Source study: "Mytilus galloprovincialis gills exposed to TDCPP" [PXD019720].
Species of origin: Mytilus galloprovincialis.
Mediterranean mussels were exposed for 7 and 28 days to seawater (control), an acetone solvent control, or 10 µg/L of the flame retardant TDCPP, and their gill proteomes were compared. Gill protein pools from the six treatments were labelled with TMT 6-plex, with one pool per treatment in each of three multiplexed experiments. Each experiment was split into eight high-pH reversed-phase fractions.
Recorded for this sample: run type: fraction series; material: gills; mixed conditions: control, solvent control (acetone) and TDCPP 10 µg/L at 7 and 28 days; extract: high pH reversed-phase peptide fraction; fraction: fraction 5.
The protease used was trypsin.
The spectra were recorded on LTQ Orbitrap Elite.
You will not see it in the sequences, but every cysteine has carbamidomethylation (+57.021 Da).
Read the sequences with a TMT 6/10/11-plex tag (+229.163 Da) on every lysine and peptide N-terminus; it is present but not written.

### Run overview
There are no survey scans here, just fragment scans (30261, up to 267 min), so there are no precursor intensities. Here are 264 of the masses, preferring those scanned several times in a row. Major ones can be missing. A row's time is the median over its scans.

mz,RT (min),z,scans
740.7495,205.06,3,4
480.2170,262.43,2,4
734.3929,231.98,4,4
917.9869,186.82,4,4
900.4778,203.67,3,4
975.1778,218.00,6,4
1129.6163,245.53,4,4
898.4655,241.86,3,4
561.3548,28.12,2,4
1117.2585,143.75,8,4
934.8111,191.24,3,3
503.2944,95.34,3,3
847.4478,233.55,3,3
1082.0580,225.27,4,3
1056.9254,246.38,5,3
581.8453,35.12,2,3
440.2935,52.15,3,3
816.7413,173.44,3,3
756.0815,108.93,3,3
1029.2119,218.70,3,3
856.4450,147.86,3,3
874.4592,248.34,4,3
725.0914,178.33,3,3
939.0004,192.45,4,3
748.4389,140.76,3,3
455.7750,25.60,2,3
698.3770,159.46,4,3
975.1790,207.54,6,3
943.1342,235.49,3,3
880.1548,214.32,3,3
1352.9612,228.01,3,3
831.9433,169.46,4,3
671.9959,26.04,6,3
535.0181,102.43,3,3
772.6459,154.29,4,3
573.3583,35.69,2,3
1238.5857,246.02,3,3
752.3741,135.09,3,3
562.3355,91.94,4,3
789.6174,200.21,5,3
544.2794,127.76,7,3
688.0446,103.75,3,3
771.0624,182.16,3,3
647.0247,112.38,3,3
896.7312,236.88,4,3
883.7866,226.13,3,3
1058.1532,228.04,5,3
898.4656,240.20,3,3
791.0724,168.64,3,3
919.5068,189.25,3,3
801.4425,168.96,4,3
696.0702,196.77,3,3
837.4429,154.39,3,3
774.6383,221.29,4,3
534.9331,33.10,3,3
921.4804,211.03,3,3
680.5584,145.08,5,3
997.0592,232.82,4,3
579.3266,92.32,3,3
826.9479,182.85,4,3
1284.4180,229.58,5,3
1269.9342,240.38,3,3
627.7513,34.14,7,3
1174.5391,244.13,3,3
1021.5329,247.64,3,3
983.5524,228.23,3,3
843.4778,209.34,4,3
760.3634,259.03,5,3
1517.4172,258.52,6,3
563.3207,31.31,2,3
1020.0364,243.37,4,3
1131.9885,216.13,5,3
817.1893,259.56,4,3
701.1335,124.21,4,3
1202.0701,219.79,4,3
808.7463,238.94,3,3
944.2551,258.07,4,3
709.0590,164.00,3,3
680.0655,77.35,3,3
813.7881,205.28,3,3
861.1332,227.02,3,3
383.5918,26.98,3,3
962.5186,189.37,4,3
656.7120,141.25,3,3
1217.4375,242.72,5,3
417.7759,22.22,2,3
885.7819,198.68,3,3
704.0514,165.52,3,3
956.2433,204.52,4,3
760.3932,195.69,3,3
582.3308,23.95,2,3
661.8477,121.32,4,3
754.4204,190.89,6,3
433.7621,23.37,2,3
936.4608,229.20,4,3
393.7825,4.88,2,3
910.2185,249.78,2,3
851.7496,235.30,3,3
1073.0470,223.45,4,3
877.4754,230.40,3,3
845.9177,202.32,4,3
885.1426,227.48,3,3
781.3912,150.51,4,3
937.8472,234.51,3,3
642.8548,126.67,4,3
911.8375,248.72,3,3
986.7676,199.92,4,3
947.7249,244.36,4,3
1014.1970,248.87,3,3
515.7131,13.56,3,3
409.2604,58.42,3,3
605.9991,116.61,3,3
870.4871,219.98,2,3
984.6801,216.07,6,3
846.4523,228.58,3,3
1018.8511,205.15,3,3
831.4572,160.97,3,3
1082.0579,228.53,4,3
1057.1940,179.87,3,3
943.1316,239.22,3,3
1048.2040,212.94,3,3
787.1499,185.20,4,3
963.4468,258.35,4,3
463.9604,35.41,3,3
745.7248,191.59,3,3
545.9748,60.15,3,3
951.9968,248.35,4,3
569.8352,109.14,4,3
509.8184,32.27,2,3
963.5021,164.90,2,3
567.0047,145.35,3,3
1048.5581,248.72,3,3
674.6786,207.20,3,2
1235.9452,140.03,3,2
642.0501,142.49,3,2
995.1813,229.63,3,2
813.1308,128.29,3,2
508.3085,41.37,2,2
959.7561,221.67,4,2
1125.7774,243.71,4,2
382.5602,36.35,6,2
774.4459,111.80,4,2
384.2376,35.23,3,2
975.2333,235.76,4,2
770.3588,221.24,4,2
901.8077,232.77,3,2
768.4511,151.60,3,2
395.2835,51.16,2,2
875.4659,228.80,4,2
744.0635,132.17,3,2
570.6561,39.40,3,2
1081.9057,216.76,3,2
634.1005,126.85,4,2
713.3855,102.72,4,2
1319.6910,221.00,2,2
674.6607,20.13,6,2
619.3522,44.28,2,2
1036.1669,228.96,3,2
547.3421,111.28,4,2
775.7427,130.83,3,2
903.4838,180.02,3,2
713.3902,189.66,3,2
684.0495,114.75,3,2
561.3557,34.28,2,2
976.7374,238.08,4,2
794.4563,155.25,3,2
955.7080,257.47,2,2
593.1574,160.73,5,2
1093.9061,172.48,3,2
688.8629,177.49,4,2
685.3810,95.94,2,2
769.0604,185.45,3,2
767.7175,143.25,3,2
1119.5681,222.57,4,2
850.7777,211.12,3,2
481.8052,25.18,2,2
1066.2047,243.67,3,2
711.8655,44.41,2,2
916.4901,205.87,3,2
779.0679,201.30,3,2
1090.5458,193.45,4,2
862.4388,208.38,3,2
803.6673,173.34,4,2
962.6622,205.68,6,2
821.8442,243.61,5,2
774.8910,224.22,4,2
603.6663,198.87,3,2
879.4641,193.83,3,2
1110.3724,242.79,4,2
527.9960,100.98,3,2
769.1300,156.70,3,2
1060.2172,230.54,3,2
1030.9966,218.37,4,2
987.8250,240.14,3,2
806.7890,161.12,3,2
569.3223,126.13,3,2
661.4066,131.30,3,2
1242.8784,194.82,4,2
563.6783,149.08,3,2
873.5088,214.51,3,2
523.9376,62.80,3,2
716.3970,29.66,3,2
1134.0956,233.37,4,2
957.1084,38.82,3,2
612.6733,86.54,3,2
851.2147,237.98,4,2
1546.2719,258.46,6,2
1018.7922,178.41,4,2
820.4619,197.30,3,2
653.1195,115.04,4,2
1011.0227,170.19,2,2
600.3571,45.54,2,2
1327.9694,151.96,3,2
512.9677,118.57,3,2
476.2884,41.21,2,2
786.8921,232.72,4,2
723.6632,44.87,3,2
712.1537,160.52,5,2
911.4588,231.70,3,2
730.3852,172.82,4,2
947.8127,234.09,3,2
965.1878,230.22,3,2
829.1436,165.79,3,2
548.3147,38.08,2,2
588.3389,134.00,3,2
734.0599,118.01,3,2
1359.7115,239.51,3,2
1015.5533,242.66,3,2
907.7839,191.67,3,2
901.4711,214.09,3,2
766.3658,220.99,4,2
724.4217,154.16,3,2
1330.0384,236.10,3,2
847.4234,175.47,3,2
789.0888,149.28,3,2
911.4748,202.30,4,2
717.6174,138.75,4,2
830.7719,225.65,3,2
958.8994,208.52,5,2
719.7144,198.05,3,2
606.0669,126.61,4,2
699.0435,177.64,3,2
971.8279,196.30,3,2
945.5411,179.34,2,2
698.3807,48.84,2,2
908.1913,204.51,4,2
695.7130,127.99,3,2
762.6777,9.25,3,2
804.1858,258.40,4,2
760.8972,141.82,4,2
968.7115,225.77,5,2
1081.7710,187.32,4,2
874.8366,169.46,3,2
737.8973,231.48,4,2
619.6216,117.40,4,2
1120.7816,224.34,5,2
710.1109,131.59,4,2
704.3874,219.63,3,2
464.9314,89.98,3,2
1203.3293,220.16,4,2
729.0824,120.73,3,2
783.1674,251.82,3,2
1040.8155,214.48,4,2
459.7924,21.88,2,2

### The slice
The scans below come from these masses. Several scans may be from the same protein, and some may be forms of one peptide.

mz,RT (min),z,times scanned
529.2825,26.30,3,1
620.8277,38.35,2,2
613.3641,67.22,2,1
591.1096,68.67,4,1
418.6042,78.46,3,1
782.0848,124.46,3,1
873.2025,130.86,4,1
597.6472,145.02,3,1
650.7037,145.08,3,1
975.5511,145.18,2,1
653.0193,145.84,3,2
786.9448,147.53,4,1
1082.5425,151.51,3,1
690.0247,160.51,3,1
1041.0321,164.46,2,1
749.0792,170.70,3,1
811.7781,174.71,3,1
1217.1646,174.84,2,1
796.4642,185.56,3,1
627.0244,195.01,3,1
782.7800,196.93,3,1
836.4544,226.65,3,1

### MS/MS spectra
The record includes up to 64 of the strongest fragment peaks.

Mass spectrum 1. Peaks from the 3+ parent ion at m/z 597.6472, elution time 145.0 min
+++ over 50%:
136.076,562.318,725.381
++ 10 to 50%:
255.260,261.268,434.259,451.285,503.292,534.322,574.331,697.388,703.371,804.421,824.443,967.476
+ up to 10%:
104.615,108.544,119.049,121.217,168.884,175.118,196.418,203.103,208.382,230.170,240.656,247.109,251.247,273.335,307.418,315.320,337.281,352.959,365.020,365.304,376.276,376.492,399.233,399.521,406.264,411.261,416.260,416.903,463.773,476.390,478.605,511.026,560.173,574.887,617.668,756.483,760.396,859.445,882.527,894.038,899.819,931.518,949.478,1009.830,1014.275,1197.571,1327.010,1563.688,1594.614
Match: GFQYVYTEASGAIR, almost certain
Matched peaks: Y immonium (136.076) | y1 (175.118) | tag ion (230.170) | y4-17 (399.233) | a2 (406.264) | y4 (416.260) | b2 (434.259) | y5 (503.292) | a3 (534.322) | b3 (562.318) | y6 (574.331) | a4 (697.388) | y7 (703.371) | b4 (725.381) | y8 (804.421) | b5 (824.443) | y9-18 (949.478) | y9 (967.476)

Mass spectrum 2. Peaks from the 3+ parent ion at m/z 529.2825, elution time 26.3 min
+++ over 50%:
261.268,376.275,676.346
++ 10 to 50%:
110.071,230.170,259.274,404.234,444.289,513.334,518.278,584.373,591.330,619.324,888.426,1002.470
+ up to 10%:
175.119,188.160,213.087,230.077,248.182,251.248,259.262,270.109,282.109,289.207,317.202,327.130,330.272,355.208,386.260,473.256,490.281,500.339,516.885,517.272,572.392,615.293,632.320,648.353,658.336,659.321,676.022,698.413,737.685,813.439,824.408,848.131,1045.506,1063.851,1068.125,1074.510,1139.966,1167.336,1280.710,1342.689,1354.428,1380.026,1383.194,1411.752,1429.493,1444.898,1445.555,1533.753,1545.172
Match: SSNTGPDNAHK, almost certain
Matched peaks: H immonium (110.071) | PD internal (213.087) | DN internal (230.077) | tag ion (230.170) | GPD internal (270.109) | a1 (289.207) | b1 (317.202) | PDN internal (327.130) | y1 (376.275) | b2 (404.234) | a3 (490.281) | y2 (513.334) | b3 (518.278) | y3 (584.373) | a4 (591.330) | b4 (619.324) | a5 (648.353) | b5-18 (658.336) | b5-17 (659.321) | b5 (676.346) | y4 (698.413) | y5 (813.439) | b7 (888.426) | b8 (1002.470)

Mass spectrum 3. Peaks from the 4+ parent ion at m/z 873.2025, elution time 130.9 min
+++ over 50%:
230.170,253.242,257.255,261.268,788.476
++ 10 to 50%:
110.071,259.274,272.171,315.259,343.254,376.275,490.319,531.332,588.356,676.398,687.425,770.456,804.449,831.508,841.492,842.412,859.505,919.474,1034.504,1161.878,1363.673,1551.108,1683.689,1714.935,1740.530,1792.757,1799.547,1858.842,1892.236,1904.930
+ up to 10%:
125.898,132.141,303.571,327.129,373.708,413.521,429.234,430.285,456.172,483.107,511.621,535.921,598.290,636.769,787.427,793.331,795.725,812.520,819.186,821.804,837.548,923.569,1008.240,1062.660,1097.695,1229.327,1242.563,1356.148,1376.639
Match: ISTGVTAPDNELFKESGNHDDQWNK, almost certain
Matched peaks: H immonium (110.071) | tag ion (230.170) | a1 (315.259) | PDN internal (327.129) | b1 (343.254) | y1 (376.275) | b2 (430.285) | PDNE internal (456.172) | y2 (490.319) | b3 (531.332) | b4 (588.356) | y3 (676.398) | b5 (687.425) | b6-18 (770.456) | y4-17 (787.427) | b6 (788.476) | y4 (804.449) | a7 (831.508) | b7-18 (841.492) | b7 (859.505) | y5 (919.474) | y6 (1034.504)

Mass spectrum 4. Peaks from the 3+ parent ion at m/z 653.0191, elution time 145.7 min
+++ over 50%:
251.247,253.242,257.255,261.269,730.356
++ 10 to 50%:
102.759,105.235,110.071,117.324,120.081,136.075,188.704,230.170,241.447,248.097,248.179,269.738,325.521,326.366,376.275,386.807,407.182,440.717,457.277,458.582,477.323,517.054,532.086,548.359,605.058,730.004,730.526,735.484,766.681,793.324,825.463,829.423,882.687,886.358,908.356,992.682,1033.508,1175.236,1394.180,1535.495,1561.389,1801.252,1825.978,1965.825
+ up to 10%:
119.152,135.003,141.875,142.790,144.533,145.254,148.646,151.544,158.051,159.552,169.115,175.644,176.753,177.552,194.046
Match: VDGNDVFGVYNATK, almost certain
Matched peaks: F immonium (120.081) | Y immonium (136.075) | tag ion (230.170) | y1 (376.275) | y2 (477.323) | y3 (548.359) | b5 (730.356) | y5 (825.463) | b6 (829.423) | b8 (1033.508)

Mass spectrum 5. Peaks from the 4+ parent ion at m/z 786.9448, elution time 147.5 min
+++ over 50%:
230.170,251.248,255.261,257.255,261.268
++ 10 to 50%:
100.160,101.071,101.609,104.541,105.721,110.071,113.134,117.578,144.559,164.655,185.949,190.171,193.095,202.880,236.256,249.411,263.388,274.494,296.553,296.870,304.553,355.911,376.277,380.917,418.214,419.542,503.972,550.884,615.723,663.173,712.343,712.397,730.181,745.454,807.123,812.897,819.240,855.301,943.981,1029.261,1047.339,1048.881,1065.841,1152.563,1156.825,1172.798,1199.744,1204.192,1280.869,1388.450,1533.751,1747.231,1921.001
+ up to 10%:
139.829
Match: no reliable match

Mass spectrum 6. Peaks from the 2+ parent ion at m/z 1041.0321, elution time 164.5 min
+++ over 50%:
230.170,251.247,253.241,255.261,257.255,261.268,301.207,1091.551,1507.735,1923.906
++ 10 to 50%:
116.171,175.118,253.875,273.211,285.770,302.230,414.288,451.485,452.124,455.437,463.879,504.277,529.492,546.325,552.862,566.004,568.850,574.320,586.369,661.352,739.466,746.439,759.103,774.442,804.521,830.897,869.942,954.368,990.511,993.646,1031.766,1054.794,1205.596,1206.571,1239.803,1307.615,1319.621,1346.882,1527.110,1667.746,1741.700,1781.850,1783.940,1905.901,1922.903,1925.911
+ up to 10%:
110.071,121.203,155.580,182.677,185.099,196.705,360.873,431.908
Match: ALCSITDNTMLQSIER, almost certain
Matched peaks: y1 (175.118) | tag ion (230.170) | a1 (273.211) | b1 (301.207) | b2 (414.288) | y4 (504.277) | a3 (546.325) | b3 (574.320) | b4 (661.352) | a5 (746.439) | b5 (774.442) | b7 (990.511) | y9 (1091.551) | b9 (1205.596) | y10 (1206.571) | y11 (1307.615) | b10-17 (1319.621) | y13 (1507.735) | y14 (1667.746)

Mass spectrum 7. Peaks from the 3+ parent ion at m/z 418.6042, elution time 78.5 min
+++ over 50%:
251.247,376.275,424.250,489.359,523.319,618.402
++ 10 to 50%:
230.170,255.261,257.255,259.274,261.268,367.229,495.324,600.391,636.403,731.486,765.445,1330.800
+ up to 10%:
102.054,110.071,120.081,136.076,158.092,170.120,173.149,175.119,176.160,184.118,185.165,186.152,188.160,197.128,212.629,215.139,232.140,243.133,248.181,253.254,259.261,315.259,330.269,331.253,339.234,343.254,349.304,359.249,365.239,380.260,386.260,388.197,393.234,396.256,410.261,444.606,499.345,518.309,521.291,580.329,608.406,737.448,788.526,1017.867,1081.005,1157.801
Match: HGVLEIK, almost certain
Matched peaks: E immonium (102.054) | H immonium (110.071) | b1^2+ (184.118) | b2^2+ (212.629) | LE-28 internal (215.139) | tag ion (230.170) | LE internal (243.133) | a1 (339.234) | y1-17 (359.249) | b1 (367.229) | y1 (376.275) | a2 (396.256) | b2 (424.250) | y2 (489.359) | a3 (495.324) | b3 (523.319) | y3-18 (600.391) | a4 (608.406) | y3 (618.402) | b4 (636.403) | y4 (731.486) | a5 (737.448) | b5 (765.445)

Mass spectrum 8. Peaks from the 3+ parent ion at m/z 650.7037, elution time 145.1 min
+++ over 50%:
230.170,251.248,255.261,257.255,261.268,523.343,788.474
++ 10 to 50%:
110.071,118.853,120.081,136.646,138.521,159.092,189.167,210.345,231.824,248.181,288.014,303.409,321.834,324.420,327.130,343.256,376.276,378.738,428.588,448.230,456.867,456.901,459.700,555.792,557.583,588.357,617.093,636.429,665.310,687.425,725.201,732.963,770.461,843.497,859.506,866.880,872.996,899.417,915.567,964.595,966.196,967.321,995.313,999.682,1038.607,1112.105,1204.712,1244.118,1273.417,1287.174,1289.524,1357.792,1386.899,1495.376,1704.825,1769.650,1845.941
Against scan 3, this peptide measures about 1539.69 Da lighter. Recurring here: that scan's b1, b4, b5, b6, b7 and y1.
Match: ISTGVTAPDNELFK, almost certain
Matched peaks: F immonium (120.081) | tag ion (230.170) | PDN internal (327.130) | b1 (343.256) | y1 (376.276) | y2 (523.343) | b4 (588.357) | y3 (636.429) | b5 (687.425) | b6-18 (770.461) | b6 (788.474) | b7 (859.506)

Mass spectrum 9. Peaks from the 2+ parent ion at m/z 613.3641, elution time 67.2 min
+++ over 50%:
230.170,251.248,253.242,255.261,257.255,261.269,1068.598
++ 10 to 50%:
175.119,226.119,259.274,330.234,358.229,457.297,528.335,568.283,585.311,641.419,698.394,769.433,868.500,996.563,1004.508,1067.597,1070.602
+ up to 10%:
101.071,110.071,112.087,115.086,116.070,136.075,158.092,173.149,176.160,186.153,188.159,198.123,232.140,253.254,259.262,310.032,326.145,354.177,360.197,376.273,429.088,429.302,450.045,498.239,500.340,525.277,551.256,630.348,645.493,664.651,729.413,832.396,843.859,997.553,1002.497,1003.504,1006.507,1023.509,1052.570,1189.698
Match: QVALPQQGR, almost certain
Matched peaks: Q immonium (101.071) | R-17 immonium (112.087) | y1-17 (158.092) | y1 (175.119) | tag ion (230.170) | y2 (232.140) | a1 (330.234) | PQQ internal (354.177) | b1 (358.229) | y3 (360.197) | a2 (429.302) | b2 (457.297) | a3 (500.340) | b3 (528.335) | y5-17 (568.283) | y5 (585.311) | b4 (641.419) | y6 (698.394) | y7 (769.433) | y8 (868.500)

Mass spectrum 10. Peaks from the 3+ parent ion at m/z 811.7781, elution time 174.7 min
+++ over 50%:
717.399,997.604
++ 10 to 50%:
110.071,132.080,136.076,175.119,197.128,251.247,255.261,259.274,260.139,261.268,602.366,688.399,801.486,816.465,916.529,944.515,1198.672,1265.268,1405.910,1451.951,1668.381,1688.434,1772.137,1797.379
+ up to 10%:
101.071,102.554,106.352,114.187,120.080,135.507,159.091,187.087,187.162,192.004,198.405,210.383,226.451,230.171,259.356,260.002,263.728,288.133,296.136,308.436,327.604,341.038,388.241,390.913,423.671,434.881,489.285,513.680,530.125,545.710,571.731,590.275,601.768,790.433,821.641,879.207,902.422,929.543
Match: SATIDVQQYSNPVITIEGIR, almost certain
Matched peaks: Q immonium (101.071) | Y immonium (136.076) | y1 (175.119) | tag ion (230.171) | b2 (388.241) | b3 (489.285) | b4 (602.366) | y6 (688.399) | b5 (717.399) | y7 (801.486) | b6 (816.465) | a7 (916.529) | b7 (944.515) | y9 (997.604) | y11 (1198.672)

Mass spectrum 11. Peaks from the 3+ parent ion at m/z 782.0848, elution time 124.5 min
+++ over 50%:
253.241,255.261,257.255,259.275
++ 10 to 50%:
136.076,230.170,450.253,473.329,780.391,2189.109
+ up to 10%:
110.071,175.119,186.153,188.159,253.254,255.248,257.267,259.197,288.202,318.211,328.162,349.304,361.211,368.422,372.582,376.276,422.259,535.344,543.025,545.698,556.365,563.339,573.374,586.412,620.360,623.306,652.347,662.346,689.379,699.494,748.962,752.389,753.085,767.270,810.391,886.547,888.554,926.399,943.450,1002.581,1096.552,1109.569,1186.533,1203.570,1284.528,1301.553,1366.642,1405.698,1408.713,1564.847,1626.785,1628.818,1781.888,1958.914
Match: GYIGCYQDDSTRILPK, almost certain
Matched peaks: Y immonium (136.076) | tag ion (230.170) | a1 (259.197) | y1 (376.276) | a2 (422.259) | b2 (450.253) | y2 (473.329) | a3 (535.344) | b3 (563.339) | y3 (586.412) | b4 (620.360) | y4 (699.494) | a5 (752.389) | b5 (780.391) | b6 (943.450) | b8 (1186.533) | b9-17 (1284.528) | b9 (1301.553) | y11 (1564.847) | y13 (1781.888)

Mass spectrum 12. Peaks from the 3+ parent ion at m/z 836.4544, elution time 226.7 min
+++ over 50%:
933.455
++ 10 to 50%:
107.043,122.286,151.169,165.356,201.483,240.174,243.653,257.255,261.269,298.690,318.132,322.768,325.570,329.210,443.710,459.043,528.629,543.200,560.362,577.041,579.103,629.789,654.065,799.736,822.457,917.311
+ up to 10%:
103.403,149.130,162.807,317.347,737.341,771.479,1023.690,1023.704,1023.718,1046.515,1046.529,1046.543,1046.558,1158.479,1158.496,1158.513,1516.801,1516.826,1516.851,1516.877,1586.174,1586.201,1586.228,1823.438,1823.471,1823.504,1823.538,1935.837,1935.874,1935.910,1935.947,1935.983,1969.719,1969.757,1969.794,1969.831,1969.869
Match: VLDTCDIVVDVGGIFDPSK, less likely
Matched peaks: y3 (560.362) | y5 (822.457) | b6 (933.455) | b7 (1046.543)

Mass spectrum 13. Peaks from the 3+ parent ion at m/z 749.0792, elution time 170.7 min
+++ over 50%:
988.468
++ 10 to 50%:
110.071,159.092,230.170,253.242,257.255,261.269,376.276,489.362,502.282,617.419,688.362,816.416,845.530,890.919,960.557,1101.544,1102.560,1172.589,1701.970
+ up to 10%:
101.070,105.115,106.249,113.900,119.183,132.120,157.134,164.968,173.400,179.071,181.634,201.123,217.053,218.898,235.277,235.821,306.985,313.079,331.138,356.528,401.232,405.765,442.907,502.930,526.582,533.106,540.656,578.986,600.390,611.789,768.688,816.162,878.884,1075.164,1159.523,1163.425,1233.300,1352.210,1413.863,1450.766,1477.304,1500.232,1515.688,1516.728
Match: GNTWQGDIAIDDIQLK, almost certain
Matched peaks: Q immonium (101.070) | W immonium (159.092) | tag ion (230.170) | y1 (376.276) | b2 (401.232) | y2 (489.362) | b3 (502.282) | y3-17 (600.390) | y3 (617.419) | b4 (688.362) | b5 (816.416) | y5 (845.530) | y6 (960.557) | b7 (988.468) | b8 (1101.544) | b9 (1172.589)

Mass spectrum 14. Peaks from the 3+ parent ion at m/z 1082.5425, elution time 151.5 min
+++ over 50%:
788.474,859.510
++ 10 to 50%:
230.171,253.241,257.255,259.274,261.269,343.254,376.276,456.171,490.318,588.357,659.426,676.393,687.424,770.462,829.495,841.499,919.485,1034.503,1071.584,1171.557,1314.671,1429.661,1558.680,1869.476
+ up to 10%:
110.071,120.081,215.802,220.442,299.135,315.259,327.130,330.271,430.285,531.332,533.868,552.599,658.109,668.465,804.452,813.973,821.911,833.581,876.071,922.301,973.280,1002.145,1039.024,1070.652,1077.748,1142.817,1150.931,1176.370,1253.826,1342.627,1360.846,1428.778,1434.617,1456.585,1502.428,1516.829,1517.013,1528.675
Match: ISTGVTAPDNELFIESGNHDDQWNK, almost certain
Matched peaks: H immonium (110.071) | F immonium (120.081) | tag ion (230.171) | a1 (315.259) | PDN internal (327.130) | b1 (343.254) | y1 (376.276) | b2 (430.285) | PDNE internal (456.171) | y2 (490.318) | b3 (531.332) | b4 (588.357) | a5 (659.426) | y3 (676.393) | b5 (687.424) | b6-18 (770.462) | b6 (788.474) | y4 (804.452) | b7-18 (841.499) | b7 (859.510) | y5 (919.485) | y6 (1034.503) | b9 (1071.584) | y7 (1171.557) | b11 (1314.671) | y9 (1342.627) | y10 (1429.661) | y11 (1558.680)

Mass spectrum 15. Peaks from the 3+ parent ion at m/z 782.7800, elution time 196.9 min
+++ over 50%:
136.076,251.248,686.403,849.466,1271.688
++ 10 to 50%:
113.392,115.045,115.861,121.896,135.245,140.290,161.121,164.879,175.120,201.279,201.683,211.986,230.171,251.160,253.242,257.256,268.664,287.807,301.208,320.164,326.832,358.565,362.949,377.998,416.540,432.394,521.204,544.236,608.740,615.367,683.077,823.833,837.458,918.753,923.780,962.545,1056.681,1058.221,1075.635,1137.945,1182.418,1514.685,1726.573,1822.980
Match: ALNSAYILN[Deamidated]GLQVSVVGLER, about even
Matched peaks: Y immonium (136.076) | y1 (175.120) | tag ion (230.171) | b1 (301.208) | b4 (615.367) | b5 (686.403) | b6 (849.466) | b7 (962.545) | b8 (1075.635) | y12 (1271.688)

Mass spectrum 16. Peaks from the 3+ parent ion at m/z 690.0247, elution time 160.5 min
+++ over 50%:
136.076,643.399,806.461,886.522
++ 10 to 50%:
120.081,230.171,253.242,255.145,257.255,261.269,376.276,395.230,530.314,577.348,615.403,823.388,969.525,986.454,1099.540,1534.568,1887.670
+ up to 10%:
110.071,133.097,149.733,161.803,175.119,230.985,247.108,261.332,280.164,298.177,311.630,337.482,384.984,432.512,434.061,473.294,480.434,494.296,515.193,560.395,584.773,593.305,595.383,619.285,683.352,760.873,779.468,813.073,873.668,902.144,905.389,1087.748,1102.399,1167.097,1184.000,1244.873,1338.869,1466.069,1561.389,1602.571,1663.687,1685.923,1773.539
Match: AATGIYYIYTEASYPR, almost certain
Matched peaks: Y immonium (136.076) | y1 (175.119) | tag ion (230.171) | y2-17 (255.145) | b3 (473.294) | b4 (530.314) | y5 (593.305) | a5 (615.403) | b5 (643.399) | y12-18^2+ (760.873) | b6 (806.461) | y7 (823.388) | b7 (969.525) | y8 (986.454) | y9 (1099.540)

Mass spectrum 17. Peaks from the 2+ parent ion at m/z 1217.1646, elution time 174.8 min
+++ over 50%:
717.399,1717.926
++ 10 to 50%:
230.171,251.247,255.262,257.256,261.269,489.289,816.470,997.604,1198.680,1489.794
Same neutral mass as scan 10, in a different charge state and at about the same time. The peaks in common include scan 10's b3, b5, b6, y9 and y11.
Match: SATIDVQQYSNPVITIEGIR, highly likely
Matched peaks: tag ion (230.171) | b3 (489.289) | b5 (717.399) | b6 (816.470) | y9 (997.604) | y11 (1198.680) | y13 (1489.794)

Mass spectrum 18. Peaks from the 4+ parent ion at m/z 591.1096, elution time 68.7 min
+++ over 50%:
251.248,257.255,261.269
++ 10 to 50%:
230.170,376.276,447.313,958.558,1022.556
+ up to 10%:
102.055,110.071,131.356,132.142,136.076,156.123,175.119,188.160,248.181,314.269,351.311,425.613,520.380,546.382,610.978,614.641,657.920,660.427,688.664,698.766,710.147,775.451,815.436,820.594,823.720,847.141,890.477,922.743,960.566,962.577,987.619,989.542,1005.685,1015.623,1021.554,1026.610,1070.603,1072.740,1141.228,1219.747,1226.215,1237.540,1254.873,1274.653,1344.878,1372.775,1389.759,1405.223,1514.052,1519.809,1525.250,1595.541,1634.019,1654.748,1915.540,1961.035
Match: KTEPTKVDDNVAK, highly likely
Matched peaks: E immonium (102.055) | tag ion (230.170) | y1 (376.276) | y2 (447.313) | y3 (546.382) | y4 (660.427) | y5 (775.451) | y6 (890.477) | a5 (987.619) | y7 (989.542) | b5 (1015.623)

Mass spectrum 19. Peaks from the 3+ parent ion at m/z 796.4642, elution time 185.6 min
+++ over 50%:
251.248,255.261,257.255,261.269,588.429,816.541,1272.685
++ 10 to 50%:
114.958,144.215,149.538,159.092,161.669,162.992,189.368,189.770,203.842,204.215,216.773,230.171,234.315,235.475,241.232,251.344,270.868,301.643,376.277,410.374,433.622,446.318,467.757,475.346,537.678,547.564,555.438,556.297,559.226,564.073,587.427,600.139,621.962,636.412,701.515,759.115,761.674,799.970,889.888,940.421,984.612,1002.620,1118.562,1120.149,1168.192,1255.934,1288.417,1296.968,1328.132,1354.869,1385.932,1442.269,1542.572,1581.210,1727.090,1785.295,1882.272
Match: KNEPETDLWDLLVK, almost certain
Matched peaks: W immonium (159.092) | tag ion (230.171) | y1 (376.277) | y2 (475.346) | b1 (587.427) | y3 (588.429) | y4 (701.515) | y5 (816.541) | y6-18 (984.612) | y6 (1002.620) | b7 (1272.685)

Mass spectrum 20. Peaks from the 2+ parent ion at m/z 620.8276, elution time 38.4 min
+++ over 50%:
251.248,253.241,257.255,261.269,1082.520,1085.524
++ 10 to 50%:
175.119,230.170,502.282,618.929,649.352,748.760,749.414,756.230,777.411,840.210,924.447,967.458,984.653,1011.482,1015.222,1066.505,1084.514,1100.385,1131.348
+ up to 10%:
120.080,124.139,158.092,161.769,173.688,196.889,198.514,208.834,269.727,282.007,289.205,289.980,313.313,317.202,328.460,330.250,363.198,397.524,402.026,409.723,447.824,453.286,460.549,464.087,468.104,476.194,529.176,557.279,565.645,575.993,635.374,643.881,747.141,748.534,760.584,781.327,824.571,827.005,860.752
Match: SGQFQTTSR, highly likely
Matched peaks: F immonium (120.080) | y1-17 (158.092) | y1 (175.119) | tag ion (230.170) | a1 (289.205) | b1 (317.202) | y3 (363.198) | b3 (502.282) | b4 (649.352) | a5 (749.414) | b5 (777.411) | y8 (924.447)

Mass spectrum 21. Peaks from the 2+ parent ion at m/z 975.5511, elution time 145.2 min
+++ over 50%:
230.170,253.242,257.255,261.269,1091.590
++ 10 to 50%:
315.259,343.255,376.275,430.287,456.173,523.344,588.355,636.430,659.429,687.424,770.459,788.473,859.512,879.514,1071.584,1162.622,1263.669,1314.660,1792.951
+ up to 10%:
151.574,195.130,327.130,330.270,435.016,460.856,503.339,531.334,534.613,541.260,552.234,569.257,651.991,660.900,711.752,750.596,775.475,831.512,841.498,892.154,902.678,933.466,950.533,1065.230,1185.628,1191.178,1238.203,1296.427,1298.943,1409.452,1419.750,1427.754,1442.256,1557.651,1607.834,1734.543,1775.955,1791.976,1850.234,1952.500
The same neutral mass as scan 8, at another charge and at about the same time. The peaks in common include scan 8's b1, b4, b5, b6, b7, y1, y2 and y3.
Match: ISTGVTAPDNELFK, almost certain
Matched peaks: tag ion (230.170) | a1 (315.259) | PDN internal (327.130) | b1 (343.255) | y1 (376.275) | b2 (430.287) | PDNE internal (456.173) | a3 (503.339) | y2 (523.344) | b3 (531.334) | PDNEL internal (569.257) | b4 (588.355) | y3 (636.430) | a5 (659.429) | b5 (687.424) | b6-18 (770.459) | b6 (788.473) | a7 (831.512) | b7-18 (841.498) | b7 (859.512) | y5 (879.514) | b9 (1071.584) | y7 (1091.590) | y8 (1162.622) | b10 (1185.628) | y9 (1263.669) | b11 (1314.660) | y11 (1419.750) | b12 (1427.754) | y13 (1607.834)

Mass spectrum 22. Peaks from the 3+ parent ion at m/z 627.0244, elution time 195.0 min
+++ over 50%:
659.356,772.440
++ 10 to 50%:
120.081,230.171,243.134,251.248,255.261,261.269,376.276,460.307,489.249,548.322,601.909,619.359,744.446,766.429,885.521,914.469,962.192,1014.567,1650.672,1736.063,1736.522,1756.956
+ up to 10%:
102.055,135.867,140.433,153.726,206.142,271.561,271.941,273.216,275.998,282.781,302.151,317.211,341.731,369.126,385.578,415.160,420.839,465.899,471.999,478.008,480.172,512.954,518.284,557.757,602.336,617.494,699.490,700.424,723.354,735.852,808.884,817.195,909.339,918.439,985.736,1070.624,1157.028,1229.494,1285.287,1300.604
Match: GSDIGILEVFAGDK, almost certain
Matched peaks: E immonium (102.055) | F immonium (120.081) | tag ion (230.171) | LE internal (243.134) | y1 (376.276) | b3 (489.249) | y3 (548.322) | b4 (602.336) | y4 (619.359) | b5 (659.356) | a6 (744.446) | y5 (766.429) | b6 (772.440) | b7 (885.521) | b8 (1014.567)

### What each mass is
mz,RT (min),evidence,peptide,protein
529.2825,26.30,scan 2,SSNTGPDNAHK,a variant or close relative of Uncharacterized protein (A0A8B6CYA5)
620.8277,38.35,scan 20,SGQFQTTSR,Protein transport protein SEC24 (A0A8B6CK18)
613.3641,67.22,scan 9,QVALPQQGR,C2 domain-containing protein (A0A8B6FZ76)
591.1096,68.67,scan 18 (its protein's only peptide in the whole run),KTEPTKVDDNVAK,Anamorsin homolog (A0A8B6D0Q2) (rests on one peptide)
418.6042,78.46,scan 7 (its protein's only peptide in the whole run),HGVLEIK,CARD domain-containing protein (A0A8B6CSE0) (rests on one peptide)
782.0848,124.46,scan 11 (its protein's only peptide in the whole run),GYIGCYQDDSTRILPK,Uncharacterized protein (A0A8B6F008) (rests on one peptide)
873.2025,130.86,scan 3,ISTGVTAPDNELFKESGNHDDQWNK,Uncharacterized protein (A0A8B6CYA5)
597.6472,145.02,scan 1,GFQYVYTEASGAIR,a variant or close relative of Uncharacterized protein (A0A8B6CYA5)
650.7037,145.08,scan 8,ISTGVTAPDNELFK,Uncharacterized protein (A0A8B6CYA5)
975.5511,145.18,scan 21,ISTGVTAPDNELFK,Uncharacterized protein (A0A8B6CYA5)
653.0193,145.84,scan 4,VDGNDVFGVYNATK,2-oxoisovalerate dehydrogenase subunit alpha (A0A8B6FVV4)
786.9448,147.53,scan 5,unlabelled,-
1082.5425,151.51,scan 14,ISTGVTAPDNELFIESGNHDDQWNK,Uncharacterized protein (A0A8B6CYA5)
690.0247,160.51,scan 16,AATGIYYIYTEASYPR,Uncharacterized protein (A0A8B6CYA5)
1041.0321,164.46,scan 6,ALCSITDNTMLQSIER,Coatomer subunit gamma (A0A8B6BSR2)
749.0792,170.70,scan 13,GNTWQGDIAIDDIQLK,Uncharacterized protein (A0A8B6CYA5)
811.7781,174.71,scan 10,SATIDVQQYSNPVITIEGIR,Uncharacterized protein (A0A8B6CYA5)
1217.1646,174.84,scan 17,SATIDVQQYSNPVITIEGIR,Uncharacterized protein (A0A8B6CYA5)
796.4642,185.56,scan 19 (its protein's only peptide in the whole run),KNEPETDLWDLLVK,HECT-type E3 ubiquitin transferase (A0A8B6G1D3) (rests on one peptide)
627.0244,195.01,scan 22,GSDIGILEVFAGDK,Uncharacterized protein (A0A8B6CYA5)
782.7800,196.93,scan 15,ALNSAYILN[Deamidated]GLQVSVVGLER (uncertain),"Coatomer subunit gamma (A0A8B6BSR2), if the peptide is right"
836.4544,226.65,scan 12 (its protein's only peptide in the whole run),VLDTCDIVVDVGGIFDPSK (only a guess),"Uncharacterized protein (A0A8B6BQU5), if the peptide is right (rests on one peptide)"

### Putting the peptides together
- Scans 1, 2, 3, 8, 10, 13, 14, 16, 17, 21 and 22: 9 peptides of Uncharacterized protein (MGAL_10B032120, A0A8B6CYA5) or of its close relatives.